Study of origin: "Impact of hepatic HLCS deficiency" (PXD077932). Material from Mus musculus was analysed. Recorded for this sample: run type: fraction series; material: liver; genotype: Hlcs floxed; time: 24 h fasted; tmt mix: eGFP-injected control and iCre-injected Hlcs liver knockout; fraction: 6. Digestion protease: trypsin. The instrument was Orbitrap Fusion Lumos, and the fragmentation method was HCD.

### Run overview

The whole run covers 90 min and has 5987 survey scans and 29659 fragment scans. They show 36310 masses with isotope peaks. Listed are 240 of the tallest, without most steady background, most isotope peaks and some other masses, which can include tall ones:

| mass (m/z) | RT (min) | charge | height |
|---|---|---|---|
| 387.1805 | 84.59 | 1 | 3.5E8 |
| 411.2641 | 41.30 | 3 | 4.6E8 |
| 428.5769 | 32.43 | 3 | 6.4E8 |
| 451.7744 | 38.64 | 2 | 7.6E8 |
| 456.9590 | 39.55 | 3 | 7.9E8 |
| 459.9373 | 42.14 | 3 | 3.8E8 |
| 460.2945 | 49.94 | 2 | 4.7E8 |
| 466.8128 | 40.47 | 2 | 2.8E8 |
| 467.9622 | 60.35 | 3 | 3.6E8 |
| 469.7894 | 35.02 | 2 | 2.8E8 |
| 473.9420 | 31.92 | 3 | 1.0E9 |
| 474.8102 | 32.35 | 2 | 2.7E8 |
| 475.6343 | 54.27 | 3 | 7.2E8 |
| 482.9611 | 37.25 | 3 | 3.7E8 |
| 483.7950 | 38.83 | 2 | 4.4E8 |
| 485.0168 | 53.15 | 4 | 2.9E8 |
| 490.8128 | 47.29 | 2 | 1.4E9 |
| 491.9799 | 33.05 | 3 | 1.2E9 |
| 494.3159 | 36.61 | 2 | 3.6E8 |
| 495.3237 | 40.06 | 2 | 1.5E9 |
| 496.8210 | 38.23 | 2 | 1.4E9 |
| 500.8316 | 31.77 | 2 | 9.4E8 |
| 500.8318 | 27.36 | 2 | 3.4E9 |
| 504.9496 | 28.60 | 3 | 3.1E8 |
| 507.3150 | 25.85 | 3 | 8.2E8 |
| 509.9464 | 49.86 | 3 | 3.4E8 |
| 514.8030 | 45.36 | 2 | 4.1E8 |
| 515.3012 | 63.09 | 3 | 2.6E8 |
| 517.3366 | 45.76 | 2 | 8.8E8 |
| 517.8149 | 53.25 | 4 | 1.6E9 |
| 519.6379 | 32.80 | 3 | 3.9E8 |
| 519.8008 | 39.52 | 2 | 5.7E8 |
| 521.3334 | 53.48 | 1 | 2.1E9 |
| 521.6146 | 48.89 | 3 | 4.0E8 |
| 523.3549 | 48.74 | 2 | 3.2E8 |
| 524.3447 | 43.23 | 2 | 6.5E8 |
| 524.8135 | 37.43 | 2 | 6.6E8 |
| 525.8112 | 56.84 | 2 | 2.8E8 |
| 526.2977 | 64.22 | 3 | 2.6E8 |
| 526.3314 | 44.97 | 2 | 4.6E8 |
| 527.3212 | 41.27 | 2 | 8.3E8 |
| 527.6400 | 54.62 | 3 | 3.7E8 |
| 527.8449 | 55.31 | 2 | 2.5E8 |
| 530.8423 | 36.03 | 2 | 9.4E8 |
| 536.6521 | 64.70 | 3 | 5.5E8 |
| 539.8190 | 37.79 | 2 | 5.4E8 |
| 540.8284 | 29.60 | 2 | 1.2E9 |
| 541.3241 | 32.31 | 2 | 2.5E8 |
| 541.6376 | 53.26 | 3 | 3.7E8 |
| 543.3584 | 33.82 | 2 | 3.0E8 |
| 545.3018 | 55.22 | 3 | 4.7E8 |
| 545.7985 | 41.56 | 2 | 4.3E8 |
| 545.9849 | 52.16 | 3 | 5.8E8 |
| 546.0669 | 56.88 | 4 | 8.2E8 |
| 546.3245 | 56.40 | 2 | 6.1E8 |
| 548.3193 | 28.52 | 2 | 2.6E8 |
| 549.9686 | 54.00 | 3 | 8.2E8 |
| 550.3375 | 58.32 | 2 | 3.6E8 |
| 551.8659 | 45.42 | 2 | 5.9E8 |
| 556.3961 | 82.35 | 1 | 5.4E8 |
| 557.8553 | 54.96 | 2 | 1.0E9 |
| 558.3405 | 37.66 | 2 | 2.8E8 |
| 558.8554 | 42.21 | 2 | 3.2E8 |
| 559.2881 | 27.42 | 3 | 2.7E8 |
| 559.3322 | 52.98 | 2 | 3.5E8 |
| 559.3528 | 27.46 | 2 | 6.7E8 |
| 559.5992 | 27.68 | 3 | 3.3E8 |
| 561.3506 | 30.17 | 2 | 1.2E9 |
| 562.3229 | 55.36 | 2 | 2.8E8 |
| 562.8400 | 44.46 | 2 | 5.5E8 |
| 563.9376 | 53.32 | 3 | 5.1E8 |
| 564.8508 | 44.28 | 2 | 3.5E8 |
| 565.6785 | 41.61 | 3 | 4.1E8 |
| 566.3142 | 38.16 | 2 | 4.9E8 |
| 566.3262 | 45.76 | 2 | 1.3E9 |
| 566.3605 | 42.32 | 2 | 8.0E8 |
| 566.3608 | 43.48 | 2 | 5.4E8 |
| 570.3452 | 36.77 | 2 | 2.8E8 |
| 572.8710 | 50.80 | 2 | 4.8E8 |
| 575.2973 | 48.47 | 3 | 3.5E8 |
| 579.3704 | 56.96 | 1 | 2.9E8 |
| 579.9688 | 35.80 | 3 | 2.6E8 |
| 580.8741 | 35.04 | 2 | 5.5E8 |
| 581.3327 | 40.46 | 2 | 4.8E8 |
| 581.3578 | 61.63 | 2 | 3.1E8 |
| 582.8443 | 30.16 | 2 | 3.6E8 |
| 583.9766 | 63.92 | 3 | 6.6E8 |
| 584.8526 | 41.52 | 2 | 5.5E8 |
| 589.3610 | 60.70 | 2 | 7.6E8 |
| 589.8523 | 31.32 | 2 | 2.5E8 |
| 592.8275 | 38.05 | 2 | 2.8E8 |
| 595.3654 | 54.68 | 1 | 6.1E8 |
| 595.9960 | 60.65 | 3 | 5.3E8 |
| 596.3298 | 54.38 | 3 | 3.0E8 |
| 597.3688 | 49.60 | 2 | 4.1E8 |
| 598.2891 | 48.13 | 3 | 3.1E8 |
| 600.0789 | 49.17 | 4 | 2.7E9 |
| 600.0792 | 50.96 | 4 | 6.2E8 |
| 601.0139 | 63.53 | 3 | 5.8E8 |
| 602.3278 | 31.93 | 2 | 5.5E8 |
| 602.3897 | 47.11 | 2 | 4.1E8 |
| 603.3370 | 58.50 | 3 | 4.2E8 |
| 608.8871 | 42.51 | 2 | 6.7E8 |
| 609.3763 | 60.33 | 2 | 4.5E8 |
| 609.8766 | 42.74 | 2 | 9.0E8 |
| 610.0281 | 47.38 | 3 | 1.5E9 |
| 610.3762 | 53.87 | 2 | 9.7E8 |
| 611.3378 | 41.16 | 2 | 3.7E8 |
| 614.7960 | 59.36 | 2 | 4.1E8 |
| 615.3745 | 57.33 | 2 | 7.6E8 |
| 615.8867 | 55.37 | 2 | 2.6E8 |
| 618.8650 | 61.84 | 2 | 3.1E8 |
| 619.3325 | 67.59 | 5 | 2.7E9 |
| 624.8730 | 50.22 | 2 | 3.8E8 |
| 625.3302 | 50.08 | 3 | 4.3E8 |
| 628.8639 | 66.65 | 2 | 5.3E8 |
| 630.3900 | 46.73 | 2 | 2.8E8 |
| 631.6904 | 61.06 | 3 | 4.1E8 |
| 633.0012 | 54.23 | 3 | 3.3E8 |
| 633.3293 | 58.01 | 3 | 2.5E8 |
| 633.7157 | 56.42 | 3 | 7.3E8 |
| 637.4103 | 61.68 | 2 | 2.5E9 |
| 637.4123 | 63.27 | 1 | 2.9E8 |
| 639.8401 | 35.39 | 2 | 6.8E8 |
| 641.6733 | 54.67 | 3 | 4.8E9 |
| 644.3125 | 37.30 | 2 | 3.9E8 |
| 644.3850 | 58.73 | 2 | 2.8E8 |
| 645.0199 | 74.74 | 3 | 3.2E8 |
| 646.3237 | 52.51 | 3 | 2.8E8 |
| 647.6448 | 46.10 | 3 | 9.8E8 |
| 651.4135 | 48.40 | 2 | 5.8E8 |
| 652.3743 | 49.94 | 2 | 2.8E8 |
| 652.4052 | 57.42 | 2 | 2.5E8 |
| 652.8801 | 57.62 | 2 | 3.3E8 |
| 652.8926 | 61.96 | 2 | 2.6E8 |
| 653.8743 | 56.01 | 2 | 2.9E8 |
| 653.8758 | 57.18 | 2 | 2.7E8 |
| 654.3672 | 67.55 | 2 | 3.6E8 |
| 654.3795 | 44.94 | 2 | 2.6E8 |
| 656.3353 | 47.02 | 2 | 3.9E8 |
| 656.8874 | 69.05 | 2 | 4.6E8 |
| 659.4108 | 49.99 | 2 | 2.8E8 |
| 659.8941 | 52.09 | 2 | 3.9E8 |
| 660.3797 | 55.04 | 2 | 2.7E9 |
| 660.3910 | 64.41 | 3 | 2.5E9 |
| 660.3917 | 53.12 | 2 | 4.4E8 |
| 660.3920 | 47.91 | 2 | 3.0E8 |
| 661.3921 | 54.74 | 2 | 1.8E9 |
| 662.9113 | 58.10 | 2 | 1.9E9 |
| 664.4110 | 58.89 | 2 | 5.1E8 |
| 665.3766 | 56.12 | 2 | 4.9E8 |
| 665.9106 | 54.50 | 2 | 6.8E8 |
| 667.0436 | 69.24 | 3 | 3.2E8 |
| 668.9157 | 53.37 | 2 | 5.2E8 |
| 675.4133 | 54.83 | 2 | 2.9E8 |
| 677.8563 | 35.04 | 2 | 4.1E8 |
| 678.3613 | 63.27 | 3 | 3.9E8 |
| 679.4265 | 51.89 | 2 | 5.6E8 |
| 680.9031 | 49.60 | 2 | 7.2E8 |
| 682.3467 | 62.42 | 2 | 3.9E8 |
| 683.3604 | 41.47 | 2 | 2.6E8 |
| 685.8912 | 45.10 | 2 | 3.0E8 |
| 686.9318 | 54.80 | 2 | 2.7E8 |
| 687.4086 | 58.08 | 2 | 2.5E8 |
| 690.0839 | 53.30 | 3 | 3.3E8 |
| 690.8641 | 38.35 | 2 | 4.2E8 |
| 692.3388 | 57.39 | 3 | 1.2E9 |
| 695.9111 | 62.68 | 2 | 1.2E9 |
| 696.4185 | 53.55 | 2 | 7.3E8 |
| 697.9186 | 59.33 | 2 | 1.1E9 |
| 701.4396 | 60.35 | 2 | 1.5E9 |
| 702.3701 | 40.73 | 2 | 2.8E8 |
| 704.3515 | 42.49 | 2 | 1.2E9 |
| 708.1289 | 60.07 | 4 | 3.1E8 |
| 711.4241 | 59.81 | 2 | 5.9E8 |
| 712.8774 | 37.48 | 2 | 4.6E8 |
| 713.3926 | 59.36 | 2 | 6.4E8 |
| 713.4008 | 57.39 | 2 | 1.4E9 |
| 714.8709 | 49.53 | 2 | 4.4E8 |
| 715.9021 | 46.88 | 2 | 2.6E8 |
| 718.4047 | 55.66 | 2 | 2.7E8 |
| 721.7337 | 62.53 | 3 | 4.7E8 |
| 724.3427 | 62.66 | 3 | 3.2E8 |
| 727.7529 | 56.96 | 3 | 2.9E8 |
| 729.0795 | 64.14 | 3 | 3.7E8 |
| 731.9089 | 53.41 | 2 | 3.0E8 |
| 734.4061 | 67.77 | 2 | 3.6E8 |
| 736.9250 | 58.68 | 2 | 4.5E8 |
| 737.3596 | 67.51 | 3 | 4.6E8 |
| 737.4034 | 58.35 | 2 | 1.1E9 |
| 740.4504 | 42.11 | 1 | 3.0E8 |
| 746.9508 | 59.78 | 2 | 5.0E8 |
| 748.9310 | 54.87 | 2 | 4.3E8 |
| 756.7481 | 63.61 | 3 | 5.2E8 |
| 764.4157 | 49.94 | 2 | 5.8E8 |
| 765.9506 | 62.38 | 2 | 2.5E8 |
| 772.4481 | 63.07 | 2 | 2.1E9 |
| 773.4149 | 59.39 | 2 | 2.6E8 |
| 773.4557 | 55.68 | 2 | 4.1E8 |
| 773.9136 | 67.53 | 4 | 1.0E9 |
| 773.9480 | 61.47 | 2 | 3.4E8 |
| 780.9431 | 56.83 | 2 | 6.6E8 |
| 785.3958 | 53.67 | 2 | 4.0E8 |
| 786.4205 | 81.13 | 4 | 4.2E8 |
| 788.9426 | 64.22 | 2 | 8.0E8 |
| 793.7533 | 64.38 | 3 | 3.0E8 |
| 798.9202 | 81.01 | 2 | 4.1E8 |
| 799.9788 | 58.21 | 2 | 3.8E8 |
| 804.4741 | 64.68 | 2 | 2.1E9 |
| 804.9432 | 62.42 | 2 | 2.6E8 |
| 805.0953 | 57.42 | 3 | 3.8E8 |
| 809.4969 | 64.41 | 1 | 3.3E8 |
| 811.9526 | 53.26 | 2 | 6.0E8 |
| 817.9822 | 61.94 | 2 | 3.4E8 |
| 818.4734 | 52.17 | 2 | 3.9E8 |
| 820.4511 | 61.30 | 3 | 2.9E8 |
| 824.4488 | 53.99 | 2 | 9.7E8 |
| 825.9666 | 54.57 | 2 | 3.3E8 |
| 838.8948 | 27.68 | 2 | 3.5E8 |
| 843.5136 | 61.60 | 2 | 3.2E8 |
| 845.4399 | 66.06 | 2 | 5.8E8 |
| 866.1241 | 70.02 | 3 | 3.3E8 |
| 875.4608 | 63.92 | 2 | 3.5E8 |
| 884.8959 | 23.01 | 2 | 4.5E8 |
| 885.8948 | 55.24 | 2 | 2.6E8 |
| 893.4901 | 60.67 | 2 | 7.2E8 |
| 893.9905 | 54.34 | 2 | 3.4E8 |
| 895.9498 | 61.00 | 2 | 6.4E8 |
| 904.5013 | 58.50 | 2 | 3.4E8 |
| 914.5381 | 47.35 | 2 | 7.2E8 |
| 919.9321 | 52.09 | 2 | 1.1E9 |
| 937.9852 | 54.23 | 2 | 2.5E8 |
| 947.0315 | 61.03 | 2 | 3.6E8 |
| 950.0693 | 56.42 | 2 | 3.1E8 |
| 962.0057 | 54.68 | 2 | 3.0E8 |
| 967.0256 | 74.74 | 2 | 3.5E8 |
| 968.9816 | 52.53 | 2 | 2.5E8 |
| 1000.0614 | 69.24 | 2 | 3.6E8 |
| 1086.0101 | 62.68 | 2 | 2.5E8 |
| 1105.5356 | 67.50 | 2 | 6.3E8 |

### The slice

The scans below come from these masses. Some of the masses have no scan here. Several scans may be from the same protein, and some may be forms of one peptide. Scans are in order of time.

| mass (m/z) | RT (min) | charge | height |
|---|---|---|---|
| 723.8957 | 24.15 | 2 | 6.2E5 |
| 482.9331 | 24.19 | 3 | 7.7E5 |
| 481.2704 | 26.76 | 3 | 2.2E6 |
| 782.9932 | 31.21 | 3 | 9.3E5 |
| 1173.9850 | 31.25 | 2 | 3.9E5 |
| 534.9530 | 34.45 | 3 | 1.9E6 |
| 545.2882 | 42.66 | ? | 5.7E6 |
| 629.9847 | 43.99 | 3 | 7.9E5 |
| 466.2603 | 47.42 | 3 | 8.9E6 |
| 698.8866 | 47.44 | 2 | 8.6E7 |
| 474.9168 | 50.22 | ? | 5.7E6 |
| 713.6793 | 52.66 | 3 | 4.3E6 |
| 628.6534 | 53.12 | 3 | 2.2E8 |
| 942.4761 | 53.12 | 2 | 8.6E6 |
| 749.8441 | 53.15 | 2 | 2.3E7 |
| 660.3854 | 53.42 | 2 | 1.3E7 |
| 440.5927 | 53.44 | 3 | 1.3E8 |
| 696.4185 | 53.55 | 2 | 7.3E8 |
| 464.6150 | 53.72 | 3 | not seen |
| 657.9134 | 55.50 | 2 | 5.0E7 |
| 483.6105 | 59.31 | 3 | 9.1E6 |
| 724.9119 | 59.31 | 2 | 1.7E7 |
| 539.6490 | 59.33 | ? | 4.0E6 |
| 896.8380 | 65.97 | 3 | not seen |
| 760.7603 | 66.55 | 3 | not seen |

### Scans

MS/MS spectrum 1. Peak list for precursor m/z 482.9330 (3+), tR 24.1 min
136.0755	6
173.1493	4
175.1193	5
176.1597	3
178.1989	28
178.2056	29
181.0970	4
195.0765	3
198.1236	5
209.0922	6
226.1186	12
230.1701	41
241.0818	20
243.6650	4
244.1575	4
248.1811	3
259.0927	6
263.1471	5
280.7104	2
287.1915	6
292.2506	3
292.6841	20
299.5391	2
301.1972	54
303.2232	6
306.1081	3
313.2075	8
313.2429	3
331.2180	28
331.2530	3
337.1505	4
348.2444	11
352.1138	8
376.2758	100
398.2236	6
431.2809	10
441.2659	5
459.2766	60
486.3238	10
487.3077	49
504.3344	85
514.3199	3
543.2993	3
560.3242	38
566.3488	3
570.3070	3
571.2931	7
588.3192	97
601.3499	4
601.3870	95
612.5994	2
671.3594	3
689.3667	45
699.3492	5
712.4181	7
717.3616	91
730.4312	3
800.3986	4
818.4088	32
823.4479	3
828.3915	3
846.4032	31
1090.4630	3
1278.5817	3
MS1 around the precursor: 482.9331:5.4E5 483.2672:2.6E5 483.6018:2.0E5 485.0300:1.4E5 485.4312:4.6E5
What it could be:
* [TMT6plex]-TQEEEPQK[TMT6plex] - near certain
From: Intersectin-2 (Itsn2, Q9Z0R6)
Fragment matches:
y1 376.2758
b3 588.3192
y3 601.3870
b4 717.3616
y2 504.3344
b2 459.2766
y3^2+ 301.1972
y2-17 487.3077
a4 689.3667
cleaved tag 230.1701
a3 560.3242
a5 818.4088
b5 846.4032
b1 331.2180
internal-EE-18 241.0818
y3-17^2+ 292.6841
internal-PQ 226.1186
a2 431.2809
y2-18 486.3238
b3-17 571.2931
y4-18 712.4181
a1 303.2232
internal-EE 259.0927
b2-18 441.2659
internal-PQ-28 198.1236
b4-18 699.3492
y2-17^2+ 244.1575
b3-18 570.3070
y4 730.4312
b5-18 828.3915

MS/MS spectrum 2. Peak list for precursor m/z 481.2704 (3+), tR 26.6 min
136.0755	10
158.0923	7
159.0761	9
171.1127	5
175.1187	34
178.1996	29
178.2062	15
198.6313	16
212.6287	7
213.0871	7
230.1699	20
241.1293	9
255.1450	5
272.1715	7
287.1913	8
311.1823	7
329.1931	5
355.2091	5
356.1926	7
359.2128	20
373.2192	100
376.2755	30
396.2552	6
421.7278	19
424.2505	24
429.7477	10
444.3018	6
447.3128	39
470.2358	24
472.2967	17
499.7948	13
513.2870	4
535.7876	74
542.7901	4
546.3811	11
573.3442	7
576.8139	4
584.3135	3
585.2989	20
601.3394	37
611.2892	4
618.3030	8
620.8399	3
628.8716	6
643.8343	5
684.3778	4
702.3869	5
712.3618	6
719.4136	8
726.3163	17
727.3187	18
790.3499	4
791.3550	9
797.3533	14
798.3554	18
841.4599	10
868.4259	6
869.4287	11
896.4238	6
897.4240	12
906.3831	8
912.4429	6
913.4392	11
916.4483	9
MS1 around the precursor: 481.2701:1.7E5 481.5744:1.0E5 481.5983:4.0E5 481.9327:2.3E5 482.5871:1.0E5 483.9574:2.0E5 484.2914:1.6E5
What it could be:
* DANGRPDAVVAK[TMT6plex] - very likely
From: Ubiquitin carboxyl-terminal hydrolase 4 (Usp4, P35123)
Fragment matches:
y2 447.3128
y1 376.2755
cleaved tag 230.1699
b7 726.3163
b8 797.3533
y3 546.3811
a2 159.0761
a9 868.4259
b9 896.4238
b6 611.2892

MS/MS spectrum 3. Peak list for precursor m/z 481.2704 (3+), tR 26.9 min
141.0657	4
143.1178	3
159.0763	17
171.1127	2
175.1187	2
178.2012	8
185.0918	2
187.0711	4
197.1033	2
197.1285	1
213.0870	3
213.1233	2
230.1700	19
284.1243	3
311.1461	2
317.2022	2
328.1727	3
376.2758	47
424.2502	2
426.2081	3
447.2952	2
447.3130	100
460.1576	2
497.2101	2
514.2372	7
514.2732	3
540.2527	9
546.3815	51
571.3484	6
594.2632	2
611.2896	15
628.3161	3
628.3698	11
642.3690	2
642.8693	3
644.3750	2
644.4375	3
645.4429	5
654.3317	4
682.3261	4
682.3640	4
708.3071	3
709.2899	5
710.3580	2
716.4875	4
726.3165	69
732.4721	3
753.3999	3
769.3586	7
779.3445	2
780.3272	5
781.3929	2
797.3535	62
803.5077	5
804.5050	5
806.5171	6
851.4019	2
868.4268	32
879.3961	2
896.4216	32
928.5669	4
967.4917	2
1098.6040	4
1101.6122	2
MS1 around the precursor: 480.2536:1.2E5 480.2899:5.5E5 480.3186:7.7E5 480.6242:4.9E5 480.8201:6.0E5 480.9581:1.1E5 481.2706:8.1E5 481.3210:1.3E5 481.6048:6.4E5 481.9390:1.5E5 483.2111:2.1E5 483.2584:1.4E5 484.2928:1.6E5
The same precursor as scan 2 and at about the same time. Shared peaks include scan 2's b6, b7, b8, b9, y1, y2 and y3.
What it could be:
* DANGRPDAVVAK[TMT6plex] - near certain
From: Ubiquitin carboxyl-terminal hydrolase 4 (Usp4, P35123)
Fragment matches:
y2 447.3130
b7 726.3165
b8 797.3535
y3 546.3815
y1 376.2758
a9 868.4268
b9 896.4216
cleaved tag 230.1700
a2 159.0763
b6 611.2896
y10^2+ 628.3698
a8 769.3586
b5 514.2372
y9^2+ 571.3484
b8-17 780.3272
b7-17 709.2899
y7 928.5669
b2 187.0711
y5 716.4875
internal-AV-28 143.1178
internal-PDA 284.1243
b7-18 708.3071
internal-GRPD 426.2081
internal-PD 213.0870
internal-NGR 328.1727
b5-17 497.2101
b6-17 594.2632
b8-18 779.3445
b9-17 879.3961
internal-AV 171.1127
internal-PD-28 185.0918

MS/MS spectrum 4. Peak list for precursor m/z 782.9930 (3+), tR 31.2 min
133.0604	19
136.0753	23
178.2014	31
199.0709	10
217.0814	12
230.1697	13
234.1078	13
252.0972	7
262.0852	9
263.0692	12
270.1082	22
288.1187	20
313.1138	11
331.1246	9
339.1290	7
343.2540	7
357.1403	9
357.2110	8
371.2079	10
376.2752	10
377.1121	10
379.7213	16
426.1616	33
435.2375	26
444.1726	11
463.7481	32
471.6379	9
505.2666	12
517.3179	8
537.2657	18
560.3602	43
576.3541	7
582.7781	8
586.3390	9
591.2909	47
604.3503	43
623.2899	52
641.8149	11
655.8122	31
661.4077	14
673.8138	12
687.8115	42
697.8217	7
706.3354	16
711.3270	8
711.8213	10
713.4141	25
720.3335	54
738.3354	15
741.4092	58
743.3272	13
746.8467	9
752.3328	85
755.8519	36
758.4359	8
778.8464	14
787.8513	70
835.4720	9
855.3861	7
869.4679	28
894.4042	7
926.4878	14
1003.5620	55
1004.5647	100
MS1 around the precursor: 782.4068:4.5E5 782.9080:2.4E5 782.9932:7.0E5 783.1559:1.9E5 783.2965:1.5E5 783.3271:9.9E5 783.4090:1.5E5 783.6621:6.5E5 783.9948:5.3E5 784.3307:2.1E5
What it could be:
* [TMT6plex]-LSSSHQGM[Oxidation]GDEEAYNM[Oxidation]DTN - near certain
From: Ubiquitin carboxyl-terminal hydrolase 4 (Usp4, P35123)
Fragment matches:
b12^2+ 752.3328
b13^2+ 787.8513
b5 741.4092
b10^2+ 623.2899
b4 604.3503
b11^2+ 687.8115
b7^2+ 463.7481
b6 869.4679
b6^2+ 435.2375
a5 713.4141
Y immonium 136.0753
y1 133.0604
b8^2+ 537.2657
b7 926.4878
b13-18^2+ 778.8464
y2 234.1078
cleaved tag 230.1697
b12-18^2+ 743.3272
internal-M[Oxidation]D 263.0692
y2-17 217.0814
b5^2+ 371.2079
internal-NM[Oxidation]D 377.1121
internal-NM[Oxidation] 262.0852
y3-18 331.1246
b4-18 586.3390
b3 517.3179
b1 343.2540
a4 576.3541

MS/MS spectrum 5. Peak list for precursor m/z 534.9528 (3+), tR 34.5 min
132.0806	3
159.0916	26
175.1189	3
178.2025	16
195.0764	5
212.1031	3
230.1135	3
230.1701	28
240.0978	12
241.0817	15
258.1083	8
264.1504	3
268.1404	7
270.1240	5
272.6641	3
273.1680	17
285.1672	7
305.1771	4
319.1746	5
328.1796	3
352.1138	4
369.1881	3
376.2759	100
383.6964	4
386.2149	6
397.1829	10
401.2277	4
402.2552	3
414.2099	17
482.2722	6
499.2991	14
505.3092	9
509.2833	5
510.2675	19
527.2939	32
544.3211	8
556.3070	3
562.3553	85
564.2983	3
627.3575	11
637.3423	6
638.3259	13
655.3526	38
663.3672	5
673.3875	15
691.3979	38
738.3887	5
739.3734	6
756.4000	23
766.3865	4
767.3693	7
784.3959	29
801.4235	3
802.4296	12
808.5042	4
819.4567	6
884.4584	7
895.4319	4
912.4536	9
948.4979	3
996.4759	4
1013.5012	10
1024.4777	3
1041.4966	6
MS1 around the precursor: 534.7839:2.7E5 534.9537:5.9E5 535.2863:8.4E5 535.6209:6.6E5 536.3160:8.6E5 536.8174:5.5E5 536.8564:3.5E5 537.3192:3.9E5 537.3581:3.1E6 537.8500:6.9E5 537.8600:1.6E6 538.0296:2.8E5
What it could be:
* QRELQEQEWK[TMT6plex] - near certain
From: Intersectin-2 (Itsn2, Q9Z0R6)
Fragment matches:
y1 376.2759
y2 562.3553
y3 691.3979
b5 655.3526
b4 527.2939
b6 784.3959
cleaved tag 230.1701
W immonium 159.0916
a6 756.4000
b4-17 510.2675
y2-17^2+ 273.1680
b3 414.2099
y3-18 673.3875
a4 499.2991
b5-17 638.3259
y4-17 802.4296
internal-QE-18 240.0978
a5 627.3575
b3-17 397.1829
a8 1013.5012
b7 912.4536
internal-QE 258.1083
b2 285.1672
b6-17 767.3693
b2-17 268.1404
a7 884.4584
b5-18 637.3423
a3 386.2149
b8 1041.4966
y4 819.4567
b4-18 509.2833
b5-18^2+ 319.1746
b6-18 766.3865
y4-18^2+ 401.2277
b6-18^2+ 383.6964
b7-17 895.4319
y5 948.4979
b4^2+ 264.1504
b8-17 1024.4777
internal-QE-28 230.1135
b5^2+ 328.1796

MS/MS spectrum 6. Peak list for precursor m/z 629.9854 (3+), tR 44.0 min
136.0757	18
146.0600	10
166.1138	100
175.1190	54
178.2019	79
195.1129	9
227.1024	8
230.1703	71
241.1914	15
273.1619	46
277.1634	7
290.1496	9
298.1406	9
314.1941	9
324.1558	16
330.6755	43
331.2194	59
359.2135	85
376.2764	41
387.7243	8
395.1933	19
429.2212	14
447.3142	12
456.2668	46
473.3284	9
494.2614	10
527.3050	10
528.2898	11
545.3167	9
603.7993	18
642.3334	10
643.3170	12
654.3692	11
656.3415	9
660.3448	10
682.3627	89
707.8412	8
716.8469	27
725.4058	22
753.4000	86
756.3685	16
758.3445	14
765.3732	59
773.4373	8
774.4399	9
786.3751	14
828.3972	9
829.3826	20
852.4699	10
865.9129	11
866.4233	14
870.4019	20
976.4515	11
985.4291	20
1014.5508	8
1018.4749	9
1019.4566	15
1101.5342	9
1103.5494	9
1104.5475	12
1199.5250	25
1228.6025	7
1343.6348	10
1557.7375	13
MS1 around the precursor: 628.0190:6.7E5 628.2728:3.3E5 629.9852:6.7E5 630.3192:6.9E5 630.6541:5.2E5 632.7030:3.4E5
What it could be:
* [TMT6plex]-EPPEAVW[Trp->Kynurenin]ADDVDRR - very likely
From: Pyruvate kinase PKLR (Pklr, P53657)
Fragment matches:
y2^2+ 166.1138
b4 682.3627
b5 753.4000
b1 359.2135
cleaved tag 230.1703
y13^2+ 765.3732
y2 331.2194
y1 175.1190
b2 456.2668
y4^2+ 273.1619
y5^2+ 330.6755
y12^2+ 716.8469
a5 725.4058
y7-17 829.3826
internal-PPEA 395.1933
y10^2+ 603.7993
y13-18^2+ 756.3685
internal-PPE 324.1558
y8-17 1019.4566
y6-17 758.3445
y3-17 429.2212
b12 1557.7375
y5-17 643.3170
a4 654.3692
y4-17 528.2898
internal-PPEAV 494.2614
b6 852.4699
y5 660.3448
y5-18 642.3334
y4-18 527.3050
b10 1343.6348
y7-18 828.3972
internal-PP 195.1129
y8-18 1018.4749
y2-17 314.1941
internal-VW[Trp->Kynurenin] 290.1496
internal-PEA 298.1406
y4 545.3167
y12-18^2+ 707.8412
internal-PE 227.1024
b9 1228.6025

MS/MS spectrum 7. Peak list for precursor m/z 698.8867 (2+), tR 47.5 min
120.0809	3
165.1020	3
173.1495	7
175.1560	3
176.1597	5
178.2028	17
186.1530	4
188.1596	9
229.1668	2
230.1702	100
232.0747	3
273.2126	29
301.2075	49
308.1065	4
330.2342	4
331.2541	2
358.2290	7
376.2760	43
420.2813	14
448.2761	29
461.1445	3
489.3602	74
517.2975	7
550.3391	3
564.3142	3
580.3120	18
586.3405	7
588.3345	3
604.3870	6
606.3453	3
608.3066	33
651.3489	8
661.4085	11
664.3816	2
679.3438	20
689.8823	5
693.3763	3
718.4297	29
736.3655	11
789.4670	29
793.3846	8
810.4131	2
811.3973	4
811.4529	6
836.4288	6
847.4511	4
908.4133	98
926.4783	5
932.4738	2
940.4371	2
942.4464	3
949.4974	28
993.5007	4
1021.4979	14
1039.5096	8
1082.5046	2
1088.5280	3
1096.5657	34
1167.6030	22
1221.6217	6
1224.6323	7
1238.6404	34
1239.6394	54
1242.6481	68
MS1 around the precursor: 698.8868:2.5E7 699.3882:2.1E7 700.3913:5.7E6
What it could be:
* [TMT6plex]-AFC[Carbamidomethyl]AGGDIK[TMT6plex] - near certain
From: 3-hydroxyisobutyryl-CoA hydrolase, mitochondrial (Hibch, Q8QZS1)
Fragment matches:
cleaved tag 230.1702
b7 908.4133
y2 489.3602
b1 301.2075
y1 376.2760
y8 1096.5657
b3 608.3066
y5 718.4297
a1 273.2126
y6 789.4670
b2 448.2761
y7 949.4974
b4 679.3438
a3 580.3120
b8 1021.4979
a2 420.2813
b5 736.3655
y4 661.4085
b6 793.3846
a4 651.3489
y3 604.3870
p-18^2+ 689.8823
a8 993.5007
internal-FC[Carbamidomethyl] 308.1065
F immonium 120.0809
internal-C[Carbamidomethyl]A 232.0747
y7-17 932.4738
Apparently also in the isolation window: [TMT6plex]-QLDFNSSK[TMT6plex] (2+), giving y3 550.3391, b3 586.3405, y4 664.3816, y5 811.4529, b5 847.4511, y6 926.4783

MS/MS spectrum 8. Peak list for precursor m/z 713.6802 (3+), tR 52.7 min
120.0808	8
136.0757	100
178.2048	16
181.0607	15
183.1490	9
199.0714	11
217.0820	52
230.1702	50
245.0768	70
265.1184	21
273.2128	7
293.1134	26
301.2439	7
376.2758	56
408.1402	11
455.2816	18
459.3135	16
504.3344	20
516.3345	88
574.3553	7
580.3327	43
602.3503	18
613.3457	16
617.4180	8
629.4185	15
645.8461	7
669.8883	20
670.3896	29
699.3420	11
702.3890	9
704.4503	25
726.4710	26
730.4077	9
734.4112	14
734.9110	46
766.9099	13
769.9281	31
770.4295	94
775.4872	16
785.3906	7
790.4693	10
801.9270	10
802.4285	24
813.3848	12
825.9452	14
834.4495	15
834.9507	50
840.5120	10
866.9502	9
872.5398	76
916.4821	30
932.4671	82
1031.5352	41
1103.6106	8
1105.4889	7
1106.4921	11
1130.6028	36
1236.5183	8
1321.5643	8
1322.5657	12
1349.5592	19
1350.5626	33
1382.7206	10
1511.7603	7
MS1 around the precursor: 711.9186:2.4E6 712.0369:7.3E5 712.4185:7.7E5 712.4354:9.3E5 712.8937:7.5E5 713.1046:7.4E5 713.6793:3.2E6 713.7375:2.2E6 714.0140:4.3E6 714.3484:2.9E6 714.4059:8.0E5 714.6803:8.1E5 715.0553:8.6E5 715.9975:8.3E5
What it could be:
* DEYEAEINRDNPLGM[Oxidation]K[TMT6plex] - likely
From: Ubiquitin carboxyl-terminal hydrolase 4 (Usp4, P35123), if the peptide is right
Fragment matches:
Y immonium 136.0757
y3-64 516.3345
b2 245.0768
y1 376.2758
a2 217.0820
cleaved tag 230.1702
y3 580.3327
y12-64^2+ 769.9281
y5-64 726.4710
b11 1349.5592
y2-64 459.3135
y4-64 629.4185
a11 isotope 1322.5657
b3 408.1402
y12^2+ 801.9270
y5 790.4693
y6-64 840.5120
a11 1321.5643

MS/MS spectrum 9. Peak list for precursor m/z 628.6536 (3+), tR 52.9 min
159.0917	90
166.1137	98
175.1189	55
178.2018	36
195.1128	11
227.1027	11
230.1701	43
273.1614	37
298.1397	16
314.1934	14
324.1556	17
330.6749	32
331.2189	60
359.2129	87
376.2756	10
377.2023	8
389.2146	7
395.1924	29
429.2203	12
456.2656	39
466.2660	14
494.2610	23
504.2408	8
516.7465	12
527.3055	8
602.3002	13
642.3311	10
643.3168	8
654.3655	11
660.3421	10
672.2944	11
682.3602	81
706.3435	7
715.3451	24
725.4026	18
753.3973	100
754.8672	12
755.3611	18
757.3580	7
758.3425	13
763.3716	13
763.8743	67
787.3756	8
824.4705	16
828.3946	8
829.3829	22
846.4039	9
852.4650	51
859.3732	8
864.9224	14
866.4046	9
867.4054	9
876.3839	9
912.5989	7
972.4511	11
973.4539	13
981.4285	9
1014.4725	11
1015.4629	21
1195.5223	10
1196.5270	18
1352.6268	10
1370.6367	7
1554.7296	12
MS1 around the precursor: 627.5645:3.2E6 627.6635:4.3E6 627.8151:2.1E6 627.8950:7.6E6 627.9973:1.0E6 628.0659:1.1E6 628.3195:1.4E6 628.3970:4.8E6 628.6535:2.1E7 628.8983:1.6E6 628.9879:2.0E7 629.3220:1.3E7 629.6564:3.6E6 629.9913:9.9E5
Against scan 6, the neutral mass is about 4.00 Da lighter. Shared peaks include that scan's b5, b6, y1, y2, y2^2+, y4^2+, y5 and y5^2+. Moved by the same mass, divided by the ion's charge: that scan's y13^2+ to 763.3716.
What it could be:
* [TMT6plex]-EPPEAVWADDVDRR - near certain
From: Pyruvate kinase PKLR (Pklr, P53657)
Fragment matches:
b5 753.3973
y2^2+ 166.1137
W immonium 159.0917
b1 359.2129
b4 682.3602
y2 331.2189
y1 175.1189
b6 852.4650
cleaved tag 230.1701
b2 456.2656
y4^2+ 273.1614
y5^2+ 330.6749
internal-PPEA 395.1924
internal-PPEAV 494.2610
y7-17 829.3829
y8-17 1015.4629
a5 725.4026
internal-PPE 324.1556
a6 824.4705
internal-PEA 298.1397
y2-17 314.1934
y6-17 758.3425
y13^2+ 763.3716
y3-17 429.2203
y13-17^2+ 754.8672
y8^2+ 516.7465
internal-PP 195.1128
y8-18 1014.4725
internal-PE 227.1027
a4 654.3655
y5 660.3421
y5-18 642.3311
y7 846.4039
y5-17 643.3168
y4-18 527.3055
y7-18 828.3946
y6-18 757.3580

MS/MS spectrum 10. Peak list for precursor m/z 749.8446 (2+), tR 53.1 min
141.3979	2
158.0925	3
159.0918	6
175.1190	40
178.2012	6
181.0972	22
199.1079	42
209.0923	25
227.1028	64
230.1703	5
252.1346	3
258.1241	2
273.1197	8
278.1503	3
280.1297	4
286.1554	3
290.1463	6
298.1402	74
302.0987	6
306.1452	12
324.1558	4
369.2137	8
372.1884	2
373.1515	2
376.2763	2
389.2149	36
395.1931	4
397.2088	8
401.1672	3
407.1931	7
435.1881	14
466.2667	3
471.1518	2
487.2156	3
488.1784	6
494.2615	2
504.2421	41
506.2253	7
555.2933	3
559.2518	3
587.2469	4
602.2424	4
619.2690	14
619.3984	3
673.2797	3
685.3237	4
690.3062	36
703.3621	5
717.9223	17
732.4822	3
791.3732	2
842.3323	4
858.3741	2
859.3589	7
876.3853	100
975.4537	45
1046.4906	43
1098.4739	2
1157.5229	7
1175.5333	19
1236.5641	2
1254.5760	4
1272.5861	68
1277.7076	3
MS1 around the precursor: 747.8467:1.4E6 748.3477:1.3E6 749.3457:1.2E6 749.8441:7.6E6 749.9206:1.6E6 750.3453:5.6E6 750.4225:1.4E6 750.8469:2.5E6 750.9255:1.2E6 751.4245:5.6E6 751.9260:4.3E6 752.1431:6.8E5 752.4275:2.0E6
What it could be:
* EPPEAVWADDVDR - near certain
From: Pyruvate kinase PKLR (Pklr, P53657)
Fragment matches:
y7 876.3853
internal-PEA 298.1402
y11 1272.5861
b2 227.1028
y8 975.4537
y9 1046.4906
a2 199.1079
y4 504.2421
y1 175.1190
y3 389.2149
y6 690.3062
b2-18 209.0923
y10 1175.5333
y5 619.2690
b4-18 435.1881
b3-18 306.1452
internal-PEAV 397.2088
y2-17 273.1197
y7-17 859.3589
y10-18 1157.5229
b5-18 506.2253
W immonium 159.0918
y2 290.1463
internal-WADD 488.1784
internal-ADD 302.0987
internal-PPEA 395.1931
y12^2+ 685.3237
b3 324.1558
y11-18 1254.5760
y5-17 602.2424
internal-PEA-18 280.1297
y4-17 487.2156
internal-VW 286.1554
y1-17 158.0925
y6-17 673.2797
internal-ADDV 401.1672
y3-17 372.1884
internal-WA 258.1241
internal-PPEAV 494.2615
b7-18 791.3732
y7-18 858.3741
internal-WAD 373.1515

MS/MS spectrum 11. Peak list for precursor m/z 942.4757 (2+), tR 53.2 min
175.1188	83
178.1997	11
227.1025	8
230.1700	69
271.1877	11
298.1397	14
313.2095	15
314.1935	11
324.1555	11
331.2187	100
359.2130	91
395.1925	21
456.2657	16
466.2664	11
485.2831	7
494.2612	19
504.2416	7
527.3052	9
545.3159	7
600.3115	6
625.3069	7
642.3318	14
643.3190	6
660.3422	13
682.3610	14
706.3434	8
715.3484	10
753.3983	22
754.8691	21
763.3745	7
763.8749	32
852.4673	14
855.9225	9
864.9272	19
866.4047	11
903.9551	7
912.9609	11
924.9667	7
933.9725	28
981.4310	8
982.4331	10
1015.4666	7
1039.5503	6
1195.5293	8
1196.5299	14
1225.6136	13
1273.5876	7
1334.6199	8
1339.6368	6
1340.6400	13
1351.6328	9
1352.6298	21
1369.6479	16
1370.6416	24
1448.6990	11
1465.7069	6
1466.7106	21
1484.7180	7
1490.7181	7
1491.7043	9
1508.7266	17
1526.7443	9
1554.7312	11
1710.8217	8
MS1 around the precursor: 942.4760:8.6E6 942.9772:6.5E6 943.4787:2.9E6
The same neutral mass as scan 9, at another charge and at about the same time. Recurring here: that scan's b2, b4, b5, b6, y1, y2, y5 and y13^2+.
What it could be:
* [TMT6plex]-EPPEAVWADDVDRR - near certain
From: Pyruvate kinase PKLR (Pklr, P53657)
Fragment matches:
y2 331.2187
b1 359.2130
y1 175.1188
cleaved tag 230.1700
b5 753.3983
internal-PPEA 395.1925
internal-PPEAV 494.2612
y13-17 1508.7266
b2 456.2657
y2-18 313.2095
b6 852.4673
internal-PEA 298.1397
b4 682.3610
y5-18 642.3318
y5 660.3422
internal-PPE 324.1555
y2-17 314.1935
y4-18 527.3052
internal-PE 227.1025
y4 545.3159
y13^2+ 763.3745
y8-17 1015.4666
y5-17 643.3190
b10 1339.6368

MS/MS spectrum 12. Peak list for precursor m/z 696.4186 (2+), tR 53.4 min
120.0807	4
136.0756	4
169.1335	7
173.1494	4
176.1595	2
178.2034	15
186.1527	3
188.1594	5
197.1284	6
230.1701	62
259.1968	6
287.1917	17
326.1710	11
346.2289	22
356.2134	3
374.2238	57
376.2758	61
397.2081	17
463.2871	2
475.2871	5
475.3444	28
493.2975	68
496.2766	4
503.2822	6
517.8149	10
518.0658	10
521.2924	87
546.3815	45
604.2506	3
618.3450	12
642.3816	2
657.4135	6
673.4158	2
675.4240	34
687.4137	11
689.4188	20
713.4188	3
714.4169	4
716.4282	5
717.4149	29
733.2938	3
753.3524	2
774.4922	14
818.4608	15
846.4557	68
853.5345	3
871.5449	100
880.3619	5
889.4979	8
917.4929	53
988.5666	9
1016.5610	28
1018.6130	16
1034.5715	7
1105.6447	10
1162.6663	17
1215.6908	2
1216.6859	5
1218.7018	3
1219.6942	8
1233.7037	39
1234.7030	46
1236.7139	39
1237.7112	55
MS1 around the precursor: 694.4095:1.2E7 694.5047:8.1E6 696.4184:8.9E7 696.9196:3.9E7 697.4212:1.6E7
What it could be:
* [TMT6plex]-GSFPVEAVK[TMT6plex] - near certain
From: Pyruvate kinase PKLR (Pklr, P53657)
Fragment matches:
y6 871.5449
b3 521.2924
a3 493.2975
b6 846.4557
cleaved tag 230.1701
y1 376.2758
b2 374.2238
b7 917.4929
y3 546.3815
y4 675.4240
b5 717.4149
y2 475.3444
b8 1016.5610
a2 346.2289
a5 689.4188
b1 287.1917
internal-PVEA 397.2081
y7 1018.6130
a6 818.4608
y5 774.4922
b4 618.3450
p-18^2+ 687.4137
internal-PVE 326.1710
y8 1105.6447
a8 988.5666
a7 889.4979
internal-PV-28 169.1335
internal-PV 197.1284
b3-18 503.2822
a1 259.1968
y4-18 657.4135
internal-PVEAV 496.2766
F immonium 120.0807
b2-18 356.2134
y6-18 853.5345

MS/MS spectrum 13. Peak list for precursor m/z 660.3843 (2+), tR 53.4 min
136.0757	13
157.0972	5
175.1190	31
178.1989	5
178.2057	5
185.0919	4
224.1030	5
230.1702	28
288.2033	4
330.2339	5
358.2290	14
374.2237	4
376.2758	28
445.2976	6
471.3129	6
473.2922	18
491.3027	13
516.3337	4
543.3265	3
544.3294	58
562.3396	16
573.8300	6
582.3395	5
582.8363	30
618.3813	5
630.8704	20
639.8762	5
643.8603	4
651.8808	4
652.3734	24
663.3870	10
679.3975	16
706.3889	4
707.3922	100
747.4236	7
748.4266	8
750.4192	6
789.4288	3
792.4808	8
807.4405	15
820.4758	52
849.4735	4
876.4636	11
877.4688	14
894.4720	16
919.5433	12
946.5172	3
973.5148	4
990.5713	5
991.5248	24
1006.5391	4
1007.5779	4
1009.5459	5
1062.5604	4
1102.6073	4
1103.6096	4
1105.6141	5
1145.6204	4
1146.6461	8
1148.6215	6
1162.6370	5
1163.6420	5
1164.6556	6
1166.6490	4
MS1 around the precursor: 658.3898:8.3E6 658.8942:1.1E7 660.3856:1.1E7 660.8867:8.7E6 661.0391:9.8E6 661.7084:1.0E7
What it could be:
* [TMT6plex]-QLFEELRR - very likely
From: Pyruvate kinase PKLR (Pklr, P53657) (or a close relative)
Fragment matches:
y1 175.1190
cleaved tag 230.1702
b1 358.2290
b5 876.4636
b4 747.4236
b2 471.3129
b3 618.3813
a1 330.2339
Apparently also in the isolation window: [TMT6plex]-SGVAYIVAPSGSTADK[TMT6plex] (3+), giving b2 374.2237, y1 376.2758, b3 473.2922, y2 491.3027, b4 544.3294, y3 562.3396, y4 663.3870, b5 707.3922, y5 750.4192, y6 807.4405, b6 820.4758, y7 894.4720, b7 919.5433, y8 991.5248, y9 1062.5604

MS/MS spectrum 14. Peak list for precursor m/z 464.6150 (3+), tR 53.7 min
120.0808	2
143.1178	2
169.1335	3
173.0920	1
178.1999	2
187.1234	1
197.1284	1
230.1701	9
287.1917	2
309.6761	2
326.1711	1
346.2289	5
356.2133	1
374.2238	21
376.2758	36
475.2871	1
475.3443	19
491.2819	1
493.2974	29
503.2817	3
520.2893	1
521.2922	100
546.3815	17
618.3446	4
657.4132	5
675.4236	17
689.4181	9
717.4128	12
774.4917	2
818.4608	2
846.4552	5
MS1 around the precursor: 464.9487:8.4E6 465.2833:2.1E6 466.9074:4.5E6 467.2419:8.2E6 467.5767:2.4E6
The same neutral mass as scan 12, at another charge and at about the same time. The peaks in common include scan 12's b4, b5, b6, y1, y2, y3, y4 and y5.
What it could be:
* [TMT6plex]-GSFPVEAVK[TMT6plex] - near certain
From: Pyruvate kinase PKLR (Pklr, P53657)
Fragment matches:
b3 521.2922
y1 376.2758
a3 493.2974
b2 374.2238
y2 475.3443
y4 675.4236
y3 546.3815
b5 717.4128
cleaved tag 230.1701
a5 689.4181
b6 846.4552
a2 346.2289
y4-18 657.4132
b4 618.3446
b3-18 503.2817
internal-PV-28 169.1335
a6 818.4608
F immonium 120.0808
b1 287.1917
y5 774.4917
internal-PVE 326.1711
internal-PV 197.1284
b2-18 356.2133

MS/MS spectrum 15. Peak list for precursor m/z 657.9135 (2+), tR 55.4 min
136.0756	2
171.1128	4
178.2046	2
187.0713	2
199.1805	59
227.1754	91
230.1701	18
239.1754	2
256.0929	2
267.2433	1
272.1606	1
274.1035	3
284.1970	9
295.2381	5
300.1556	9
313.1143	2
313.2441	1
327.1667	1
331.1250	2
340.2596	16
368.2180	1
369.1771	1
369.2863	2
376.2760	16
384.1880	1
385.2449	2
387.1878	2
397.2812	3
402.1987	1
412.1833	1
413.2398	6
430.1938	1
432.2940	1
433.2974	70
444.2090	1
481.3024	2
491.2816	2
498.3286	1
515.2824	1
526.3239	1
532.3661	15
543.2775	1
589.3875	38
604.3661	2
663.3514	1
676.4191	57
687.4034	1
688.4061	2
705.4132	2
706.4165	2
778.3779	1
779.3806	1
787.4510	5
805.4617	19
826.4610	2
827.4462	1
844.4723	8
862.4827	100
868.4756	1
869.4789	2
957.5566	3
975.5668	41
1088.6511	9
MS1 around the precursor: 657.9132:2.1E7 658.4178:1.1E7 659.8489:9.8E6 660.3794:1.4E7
What it could be:
* ILIIGESGVGK[TMT6plex] - near certain
From: Ras-related protein Rab-18 (Rab18, P35293)
Fragment matches:
y7 862.4827
b2 227.1754
y2 433.2974
a2 199.1805
y5 676.4191
y8 975.5668
y4 589.3875
y6 805.4617
cleaved tag 230.1701
y1 376.2760
b3 340.2596
y3 532.3661
y9 1088.6511
internal-IIG 284.1970
internal-IGE 300.1556
y7-18 844.4723
internal-IIGE 413.2398
y6-18 787.4510
internal-IG 171.1128
y8-18 957.5566
internal-LIIG 397.2812
internal-GES 274.1035
internal-GE 187.0713
internal-GESG 331.1250
internal-IGES 387.1878
internal-GES-18 256.0929

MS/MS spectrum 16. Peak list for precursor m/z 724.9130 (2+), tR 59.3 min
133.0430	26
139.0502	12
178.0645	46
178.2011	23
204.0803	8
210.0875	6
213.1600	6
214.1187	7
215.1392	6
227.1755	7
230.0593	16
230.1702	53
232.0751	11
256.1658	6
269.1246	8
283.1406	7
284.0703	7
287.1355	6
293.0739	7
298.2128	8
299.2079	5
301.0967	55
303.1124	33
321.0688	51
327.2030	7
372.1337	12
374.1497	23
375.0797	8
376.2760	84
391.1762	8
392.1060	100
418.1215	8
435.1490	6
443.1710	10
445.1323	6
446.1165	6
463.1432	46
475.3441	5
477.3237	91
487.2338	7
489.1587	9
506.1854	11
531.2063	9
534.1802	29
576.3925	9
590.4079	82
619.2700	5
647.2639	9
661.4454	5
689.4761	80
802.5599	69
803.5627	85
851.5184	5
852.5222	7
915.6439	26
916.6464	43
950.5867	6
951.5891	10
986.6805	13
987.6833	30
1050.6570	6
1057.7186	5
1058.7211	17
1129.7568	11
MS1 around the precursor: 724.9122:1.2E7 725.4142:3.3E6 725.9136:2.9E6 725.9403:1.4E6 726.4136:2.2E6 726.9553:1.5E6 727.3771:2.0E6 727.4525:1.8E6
What it could be:
* C[Carbamidomethyl]C[Carbamidomethyl]AAAIIVLTK[TMT6plex] - near certain
From: Pyruvate kinase PKLR (Pklr, P53657)
Fragment matches:
b3 392.1060
y2 477.3237
y1 376.2760
y3 590.4079
y4 689.4761
y5 802.5599
cleaved tag 230.1702
b2 321.0688
b4 463.1432
internal-C[Carbamidomethyl]AA 303.1124
b5 534.1802
a1 133.0430
y6 915.6439
internal-C[Carbamidomethyl]AAA 374.1497
y7 986.6805
internal-C[Carbamidomethyl]A 232.0751
a5 506.1854
b6 647.2639
internal-C[Carbamidomethyl]A-28 204.0803
internal-AII 298.2128
a2 293.0739
internal-AAAI 327.2030
internal-II 227.1755
internal-AAA 214.1187
a4 435.1490
internal-IV 213.1600
internal-AAI 256.1658
b4-18 445.1323
internal-LT 215.1392
y8 1057.7186
a6 619.2700

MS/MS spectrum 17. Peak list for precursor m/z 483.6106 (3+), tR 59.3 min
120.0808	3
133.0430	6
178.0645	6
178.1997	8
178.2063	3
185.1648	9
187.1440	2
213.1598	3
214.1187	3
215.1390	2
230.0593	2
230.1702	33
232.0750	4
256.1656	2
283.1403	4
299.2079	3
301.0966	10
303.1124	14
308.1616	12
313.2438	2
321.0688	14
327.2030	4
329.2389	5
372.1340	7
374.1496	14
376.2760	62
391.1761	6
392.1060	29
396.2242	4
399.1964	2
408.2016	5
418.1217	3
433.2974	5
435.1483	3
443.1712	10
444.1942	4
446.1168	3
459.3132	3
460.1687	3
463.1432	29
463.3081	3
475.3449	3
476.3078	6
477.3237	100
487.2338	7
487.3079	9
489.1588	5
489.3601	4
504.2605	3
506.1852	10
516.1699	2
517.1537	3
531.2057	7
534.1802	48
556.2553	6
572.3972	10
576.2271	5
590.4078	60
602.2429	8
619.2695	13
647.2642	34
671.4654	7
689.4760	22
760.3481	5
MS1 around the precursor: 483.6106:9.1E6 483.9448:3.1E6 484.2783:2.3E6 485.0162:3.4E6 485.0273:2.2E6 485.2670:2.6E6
Same neutral mass as scan 16, in a different charge state and at about the same time. The peaks in common include scan 16's b3, b4, b5, b6, y1, y2, y3 and y4.
What it could be:
* C[Carbamidomethyl]C[Carbamidomethyl]AAAIIVLTK[TMT6plex] - near certain
From: Pyruvate kinase PKLR (Pklr, P53657)
Fragment matches:
y2 477.3237
y1 376.2760
y3 590.4078
b5 534.1802
b6 647.2642
cleaved tag 230.1702
b4 463.1432
b3 392.1060
y4 689.4760
b2 321.0688
internal-C[Carbamidomethyl]AA 303.1124
internal-C[Carbamidomethyl]AAA 374.1496
a6 619.2695
a5 506.1852
y3-18 572.3972
internal-IV-28 185.1648
y4-18 671.4654
a1 133.0430
b7 760.3481
internal-AAAI 327.2030
internal-C[Carbamidomethyl]A 232.0750
y2-18 459.3132
internal-AAA 214.1187
internal-IV 213.1598
a4 435.1483
internal-LT 215.1390
internal-LT-28 187.1440
internal-AAI 256.1656
b5-18 516.1699

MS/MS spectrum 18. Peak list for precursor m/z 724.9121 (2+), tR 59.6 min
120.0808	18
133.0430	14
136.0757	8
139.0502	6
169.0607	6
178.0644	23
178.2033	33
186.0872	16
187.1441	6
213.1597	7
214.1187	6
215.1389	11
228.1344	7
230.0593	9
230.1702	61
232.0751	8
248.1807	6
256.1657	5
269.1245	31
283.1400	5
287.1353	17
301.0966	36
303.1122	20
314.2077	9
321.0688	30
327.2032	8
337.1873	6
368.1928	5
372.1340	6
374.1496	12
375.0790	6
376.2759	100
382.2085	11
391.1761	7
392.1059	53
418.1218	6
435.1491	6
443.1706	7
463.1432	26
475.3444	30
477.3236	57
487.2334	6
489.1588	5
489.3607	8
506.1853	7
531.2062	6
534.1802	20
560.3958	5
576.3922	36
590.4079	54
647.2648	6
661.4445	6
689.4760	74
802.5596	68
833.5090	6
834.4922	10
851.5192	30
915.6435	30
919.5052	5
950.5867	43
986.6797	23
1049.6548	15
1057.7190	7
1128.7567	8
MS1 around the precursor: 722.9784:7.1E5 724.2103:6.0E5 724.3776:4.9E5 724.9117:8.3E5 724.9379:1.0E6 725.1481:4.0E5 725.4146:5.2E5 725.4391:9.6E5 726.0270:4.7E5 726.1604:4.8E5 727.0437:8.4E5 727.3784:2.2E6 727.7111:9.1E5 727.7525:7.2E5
The same neutral mass as scan 17, in a different charge state and at about the same time. Shared peaks include that scan's b3, b4, b5, b6, y1, y2, y3 and y4.
What it could be:
* C[Carbamidomethyl]C[Carbamidomethyl]AAAIIVLTK[TMT6plex] - near certain
From: Pyruvate kinase PKLR (Pklr, P53657)
Fragment matches:
y1 376.2759
y4 689.4760
y5 802.5596
cleaved tag 230.1702
y2 477.3236
y3 590.4079
b3 392.1059
y6 915.6435
b2 321.0688
b4 463.1432
y7 986.6797
internal-C[Carbamidomethyl]AA 303.1122
b5 534.1802
a1 133.0430
internal-C[Carbamidomethyl]AAA 374.1496
internal-LT 215.1389
internal-VLT 314.2077
internal-C[Carbamidomethyl]A 232.0751
internal-AAAI 327.2032
y9 1128.7567
y8 1057.7190
internal-IV 213.1597
a5 506.1853
b6 647.2648
internal-AAA 214.1187
internal-LT-28 187.1441
a4 435.1491
internal-AAI 256.1657

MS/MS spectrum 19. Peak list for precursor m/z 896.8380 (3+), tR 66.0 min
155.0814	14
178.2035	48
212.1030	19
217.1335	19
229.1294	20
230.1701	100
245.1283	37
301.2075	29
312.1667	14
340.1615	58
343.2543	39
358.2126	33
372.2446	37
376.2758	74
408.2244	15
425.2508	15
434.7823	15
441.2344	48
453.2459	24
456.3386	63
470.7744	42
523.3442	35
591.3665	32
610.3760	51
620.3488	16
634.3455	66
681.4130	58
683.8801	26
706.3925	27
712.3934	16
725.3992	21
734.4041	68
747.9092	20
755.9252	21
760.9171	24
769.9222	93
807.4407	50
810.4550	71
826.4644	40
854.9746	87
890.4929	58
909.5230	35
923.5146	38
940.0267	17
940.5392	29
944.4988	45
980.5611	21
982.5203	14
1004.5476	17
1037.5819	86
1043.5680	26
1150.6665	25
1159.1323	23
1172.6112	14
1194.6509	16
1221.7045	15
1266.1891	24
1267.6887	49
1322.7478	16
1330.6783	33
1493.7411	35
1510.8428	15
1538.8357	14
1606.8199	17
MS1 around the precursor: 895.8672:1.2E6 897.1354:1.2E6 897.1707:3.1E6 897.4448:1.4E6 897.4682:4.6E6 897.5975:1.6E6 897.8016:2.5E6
What it could be:
* [TMT6plex]-AAPLSRDPTEVTAIGAVEASFK[TMT6plex] - near certain
From: Pyruvate kinase PKLR (Pklr, P53657)
Fragment matches:
cleaved tag 230.1701
b13^2+ 769.9222
b15^2+ 854.9746
y1 376.2758
y5 810.4550
b12^2+ 734.4041
b10^2+ 634.3455
y4 681.4130
b16^2+ 890.4929
y3 610.3760
b10 1267.6887
b7^2+ 470.7744
b14^2+ 826.4644
b7-17 923.5146
b2 372.2446
y2 523.3442
y6 909.5230
b7 940.5392
b1 301.2075
b11^2+ 683.8801
y9 1150.6665
b13-18^2+ 760.9171
y20^2+ 1159.1323
b12-18^2+ 725.3992
y7 980.5611
b18^2+ 1004.5476
b17^2+ 940.0267
y11 1322.7478
y21^2+ 1194.6509
a13 1510.8428
y10 1221.7045
b13 1538.8357

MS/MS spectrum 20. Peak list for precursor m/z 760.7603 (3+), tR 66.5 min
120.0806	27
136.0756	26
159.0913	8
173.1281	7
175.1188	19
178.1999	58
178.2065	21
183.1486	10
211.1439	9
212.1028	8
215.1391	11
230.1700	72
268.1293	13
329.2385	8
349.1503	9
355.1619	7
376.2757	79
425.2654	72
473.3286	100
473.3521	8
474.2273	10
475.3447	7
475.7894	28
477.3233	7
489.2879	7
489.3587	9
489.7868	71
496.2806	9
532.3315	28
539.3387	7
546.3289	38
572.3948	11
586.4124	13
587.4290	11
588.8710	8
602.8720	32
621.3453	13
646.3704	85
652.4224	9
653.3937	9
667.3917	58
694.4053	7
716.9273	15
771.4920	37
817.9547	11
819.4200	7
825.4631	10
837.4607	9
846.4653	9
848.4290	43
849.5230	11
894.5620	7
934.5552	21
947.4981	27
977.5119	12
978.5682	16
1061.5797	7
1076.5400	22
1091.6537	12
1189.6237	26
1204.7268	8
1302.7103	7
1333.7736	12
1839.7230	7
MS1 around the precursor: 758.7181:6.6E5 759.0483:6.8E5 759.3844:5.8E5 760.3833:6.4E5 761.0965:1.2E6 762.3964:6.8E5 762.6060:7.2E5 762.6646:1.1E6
What it could be:
* [TMT6plex]-K[TMT6plex]FDEILEVSDGIMVAR - near certain
From: a variant or close relative of Pyruvate kinase PKLR (Pklr, P53657)
Fragment matches:
y6 646.3704
cleaved tag 230.1700
b3^2+ 425.2654
b4^2+ 489.7868
b7^2+ 667.3917
y8 848.4290
b5^2+ 546.3289
b6^2+ 602.8720
y9 947.4981
F immonium 120.0806
y11 1189.6237
y10 1076.5400
y1 175.1188
b4 978.5682
b8^2+ 716.9273
b5 1091.6537
b7 1333.7736
b10^2+ 817.9547
b3 849.5230
b1 587.4290
b11^2+ 846.4653
b11-18^2+ 837.4607
b6 1204.7268
y12 1302.7103

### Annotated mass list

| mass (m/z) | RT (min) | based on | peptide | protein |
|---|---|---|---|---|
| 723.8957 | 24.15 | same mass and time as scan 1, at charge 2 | [TMT6plex]-TQEEEPQK[TMT6plex] | Itsn2 |
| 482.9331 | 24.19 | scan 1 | [TMT6plex]-TQEEEPQK[TMT6plex] | Itsn2 |
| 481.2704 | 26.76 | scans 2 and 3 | DANGRPDAVVAK[TMT6plex] | Usp4 |
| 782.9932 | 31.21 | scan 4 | [TMT6plex]-LSSSHQGM[Oxidation]GDEEAYNM[Oxidation]DTN | Usp4 |
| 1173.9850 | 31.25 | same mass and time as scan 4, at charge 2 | [TMT6plex]-LSSSHQGM[Oxidation]GDEEAYNM[Oxidation]DTN | Usp4 |
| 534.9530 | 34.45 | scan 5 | QRELQEQEWK[TMT6plex] | Itsn2 |
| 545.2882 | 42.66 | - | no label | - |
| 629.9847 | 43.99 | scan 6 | [TMT6plex]-EPPEAVW[Trp->Kynurenin]ADDVDRR | Pklr |
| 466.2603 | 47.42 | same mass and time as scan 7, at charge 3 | [TMT6plex]-AFC[Carbamidomethyl]AGGDIK[TMT6plex] | Hibch |
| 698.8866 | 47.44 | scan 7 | [TMT6plex]-AFC[Carbamidomethyl]AGGDIK[TMT6plex] | Hibch |
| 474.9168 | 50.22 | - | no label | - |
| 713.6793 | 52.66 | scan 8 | DEYEAEINRDNPLGM[Oxidation]K[TMT6plex] (uncertain) | Usp4, if the peptide is right |
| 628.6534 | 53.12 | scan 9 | [TMT6plex]-EPPEAVWADDVDRR | Pklr |
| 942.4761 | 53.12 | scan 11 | [TMT6plex]-EPPEAVWADDVDRR | Pklr |
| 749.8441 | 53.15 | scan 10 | EPPEAVWADDVDR | Pklr |
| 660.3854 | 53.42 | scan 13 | [TMT6plex]-QLFEELRR | Pklr (or a close relative) |
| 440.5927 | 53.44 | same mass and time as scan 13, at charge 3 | [TMT6plex]-QLFEELRR | Pklr (or a close relative) |
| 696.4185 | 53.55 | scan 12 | [TMT6plex]-GSFPVEAVK[TMT6plex] | Pklr |
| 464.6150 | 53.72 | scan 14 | [TMT6plex]-GSFPVEAVK[TMT6plex] | Pklr |
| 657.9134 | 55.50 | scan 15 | ILIIGESGVGK[TMT6plex] | Rab18 |
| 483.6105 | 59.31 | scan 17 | C[Carbamidomethyl]C[Carbamidomethyl]AAAIIVLTK[TMT6plex] | Pklr |
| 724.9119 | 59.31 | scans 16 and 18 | C[Carbamidomethyl]C[Carbamidomethyl]AAAIIVLTK[TMT6plex] | Pklr |
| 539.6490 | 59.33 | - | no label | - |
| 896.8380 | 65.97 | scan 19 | [TMT6plex]-AAPLSRDPTEVTAIGAVEASFK[TMT6plex] | Pklr |
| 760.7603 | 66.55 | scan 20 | [TMT6plex]-K[TMT6plex]FDEILEVSDGIMVAR | a variant or close relative of Pklr |

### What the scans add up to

- Scans 1 and 5: 2 peptides of Intersectin-2 (Itsn2, Q9Z0R6). These scans cover residues 351-358 and 409-418 of its 1659 residues.
- Scans 2, 3 and 4: 2 peptides of Ubiquitin carboxyl-terminal hydrolase 4 (Usp4, P35123). These scans cover residues 422-433 and 944-962 of its 962 residues. Scan 8 may belong here too.
- Scans 6, 9, 10, 11, 12, 13, 14, 16, 17, 18, 19 and 20: 7 peptides of Pyruvate kinase PKLR (Pklr, P53657) or of its close relatives.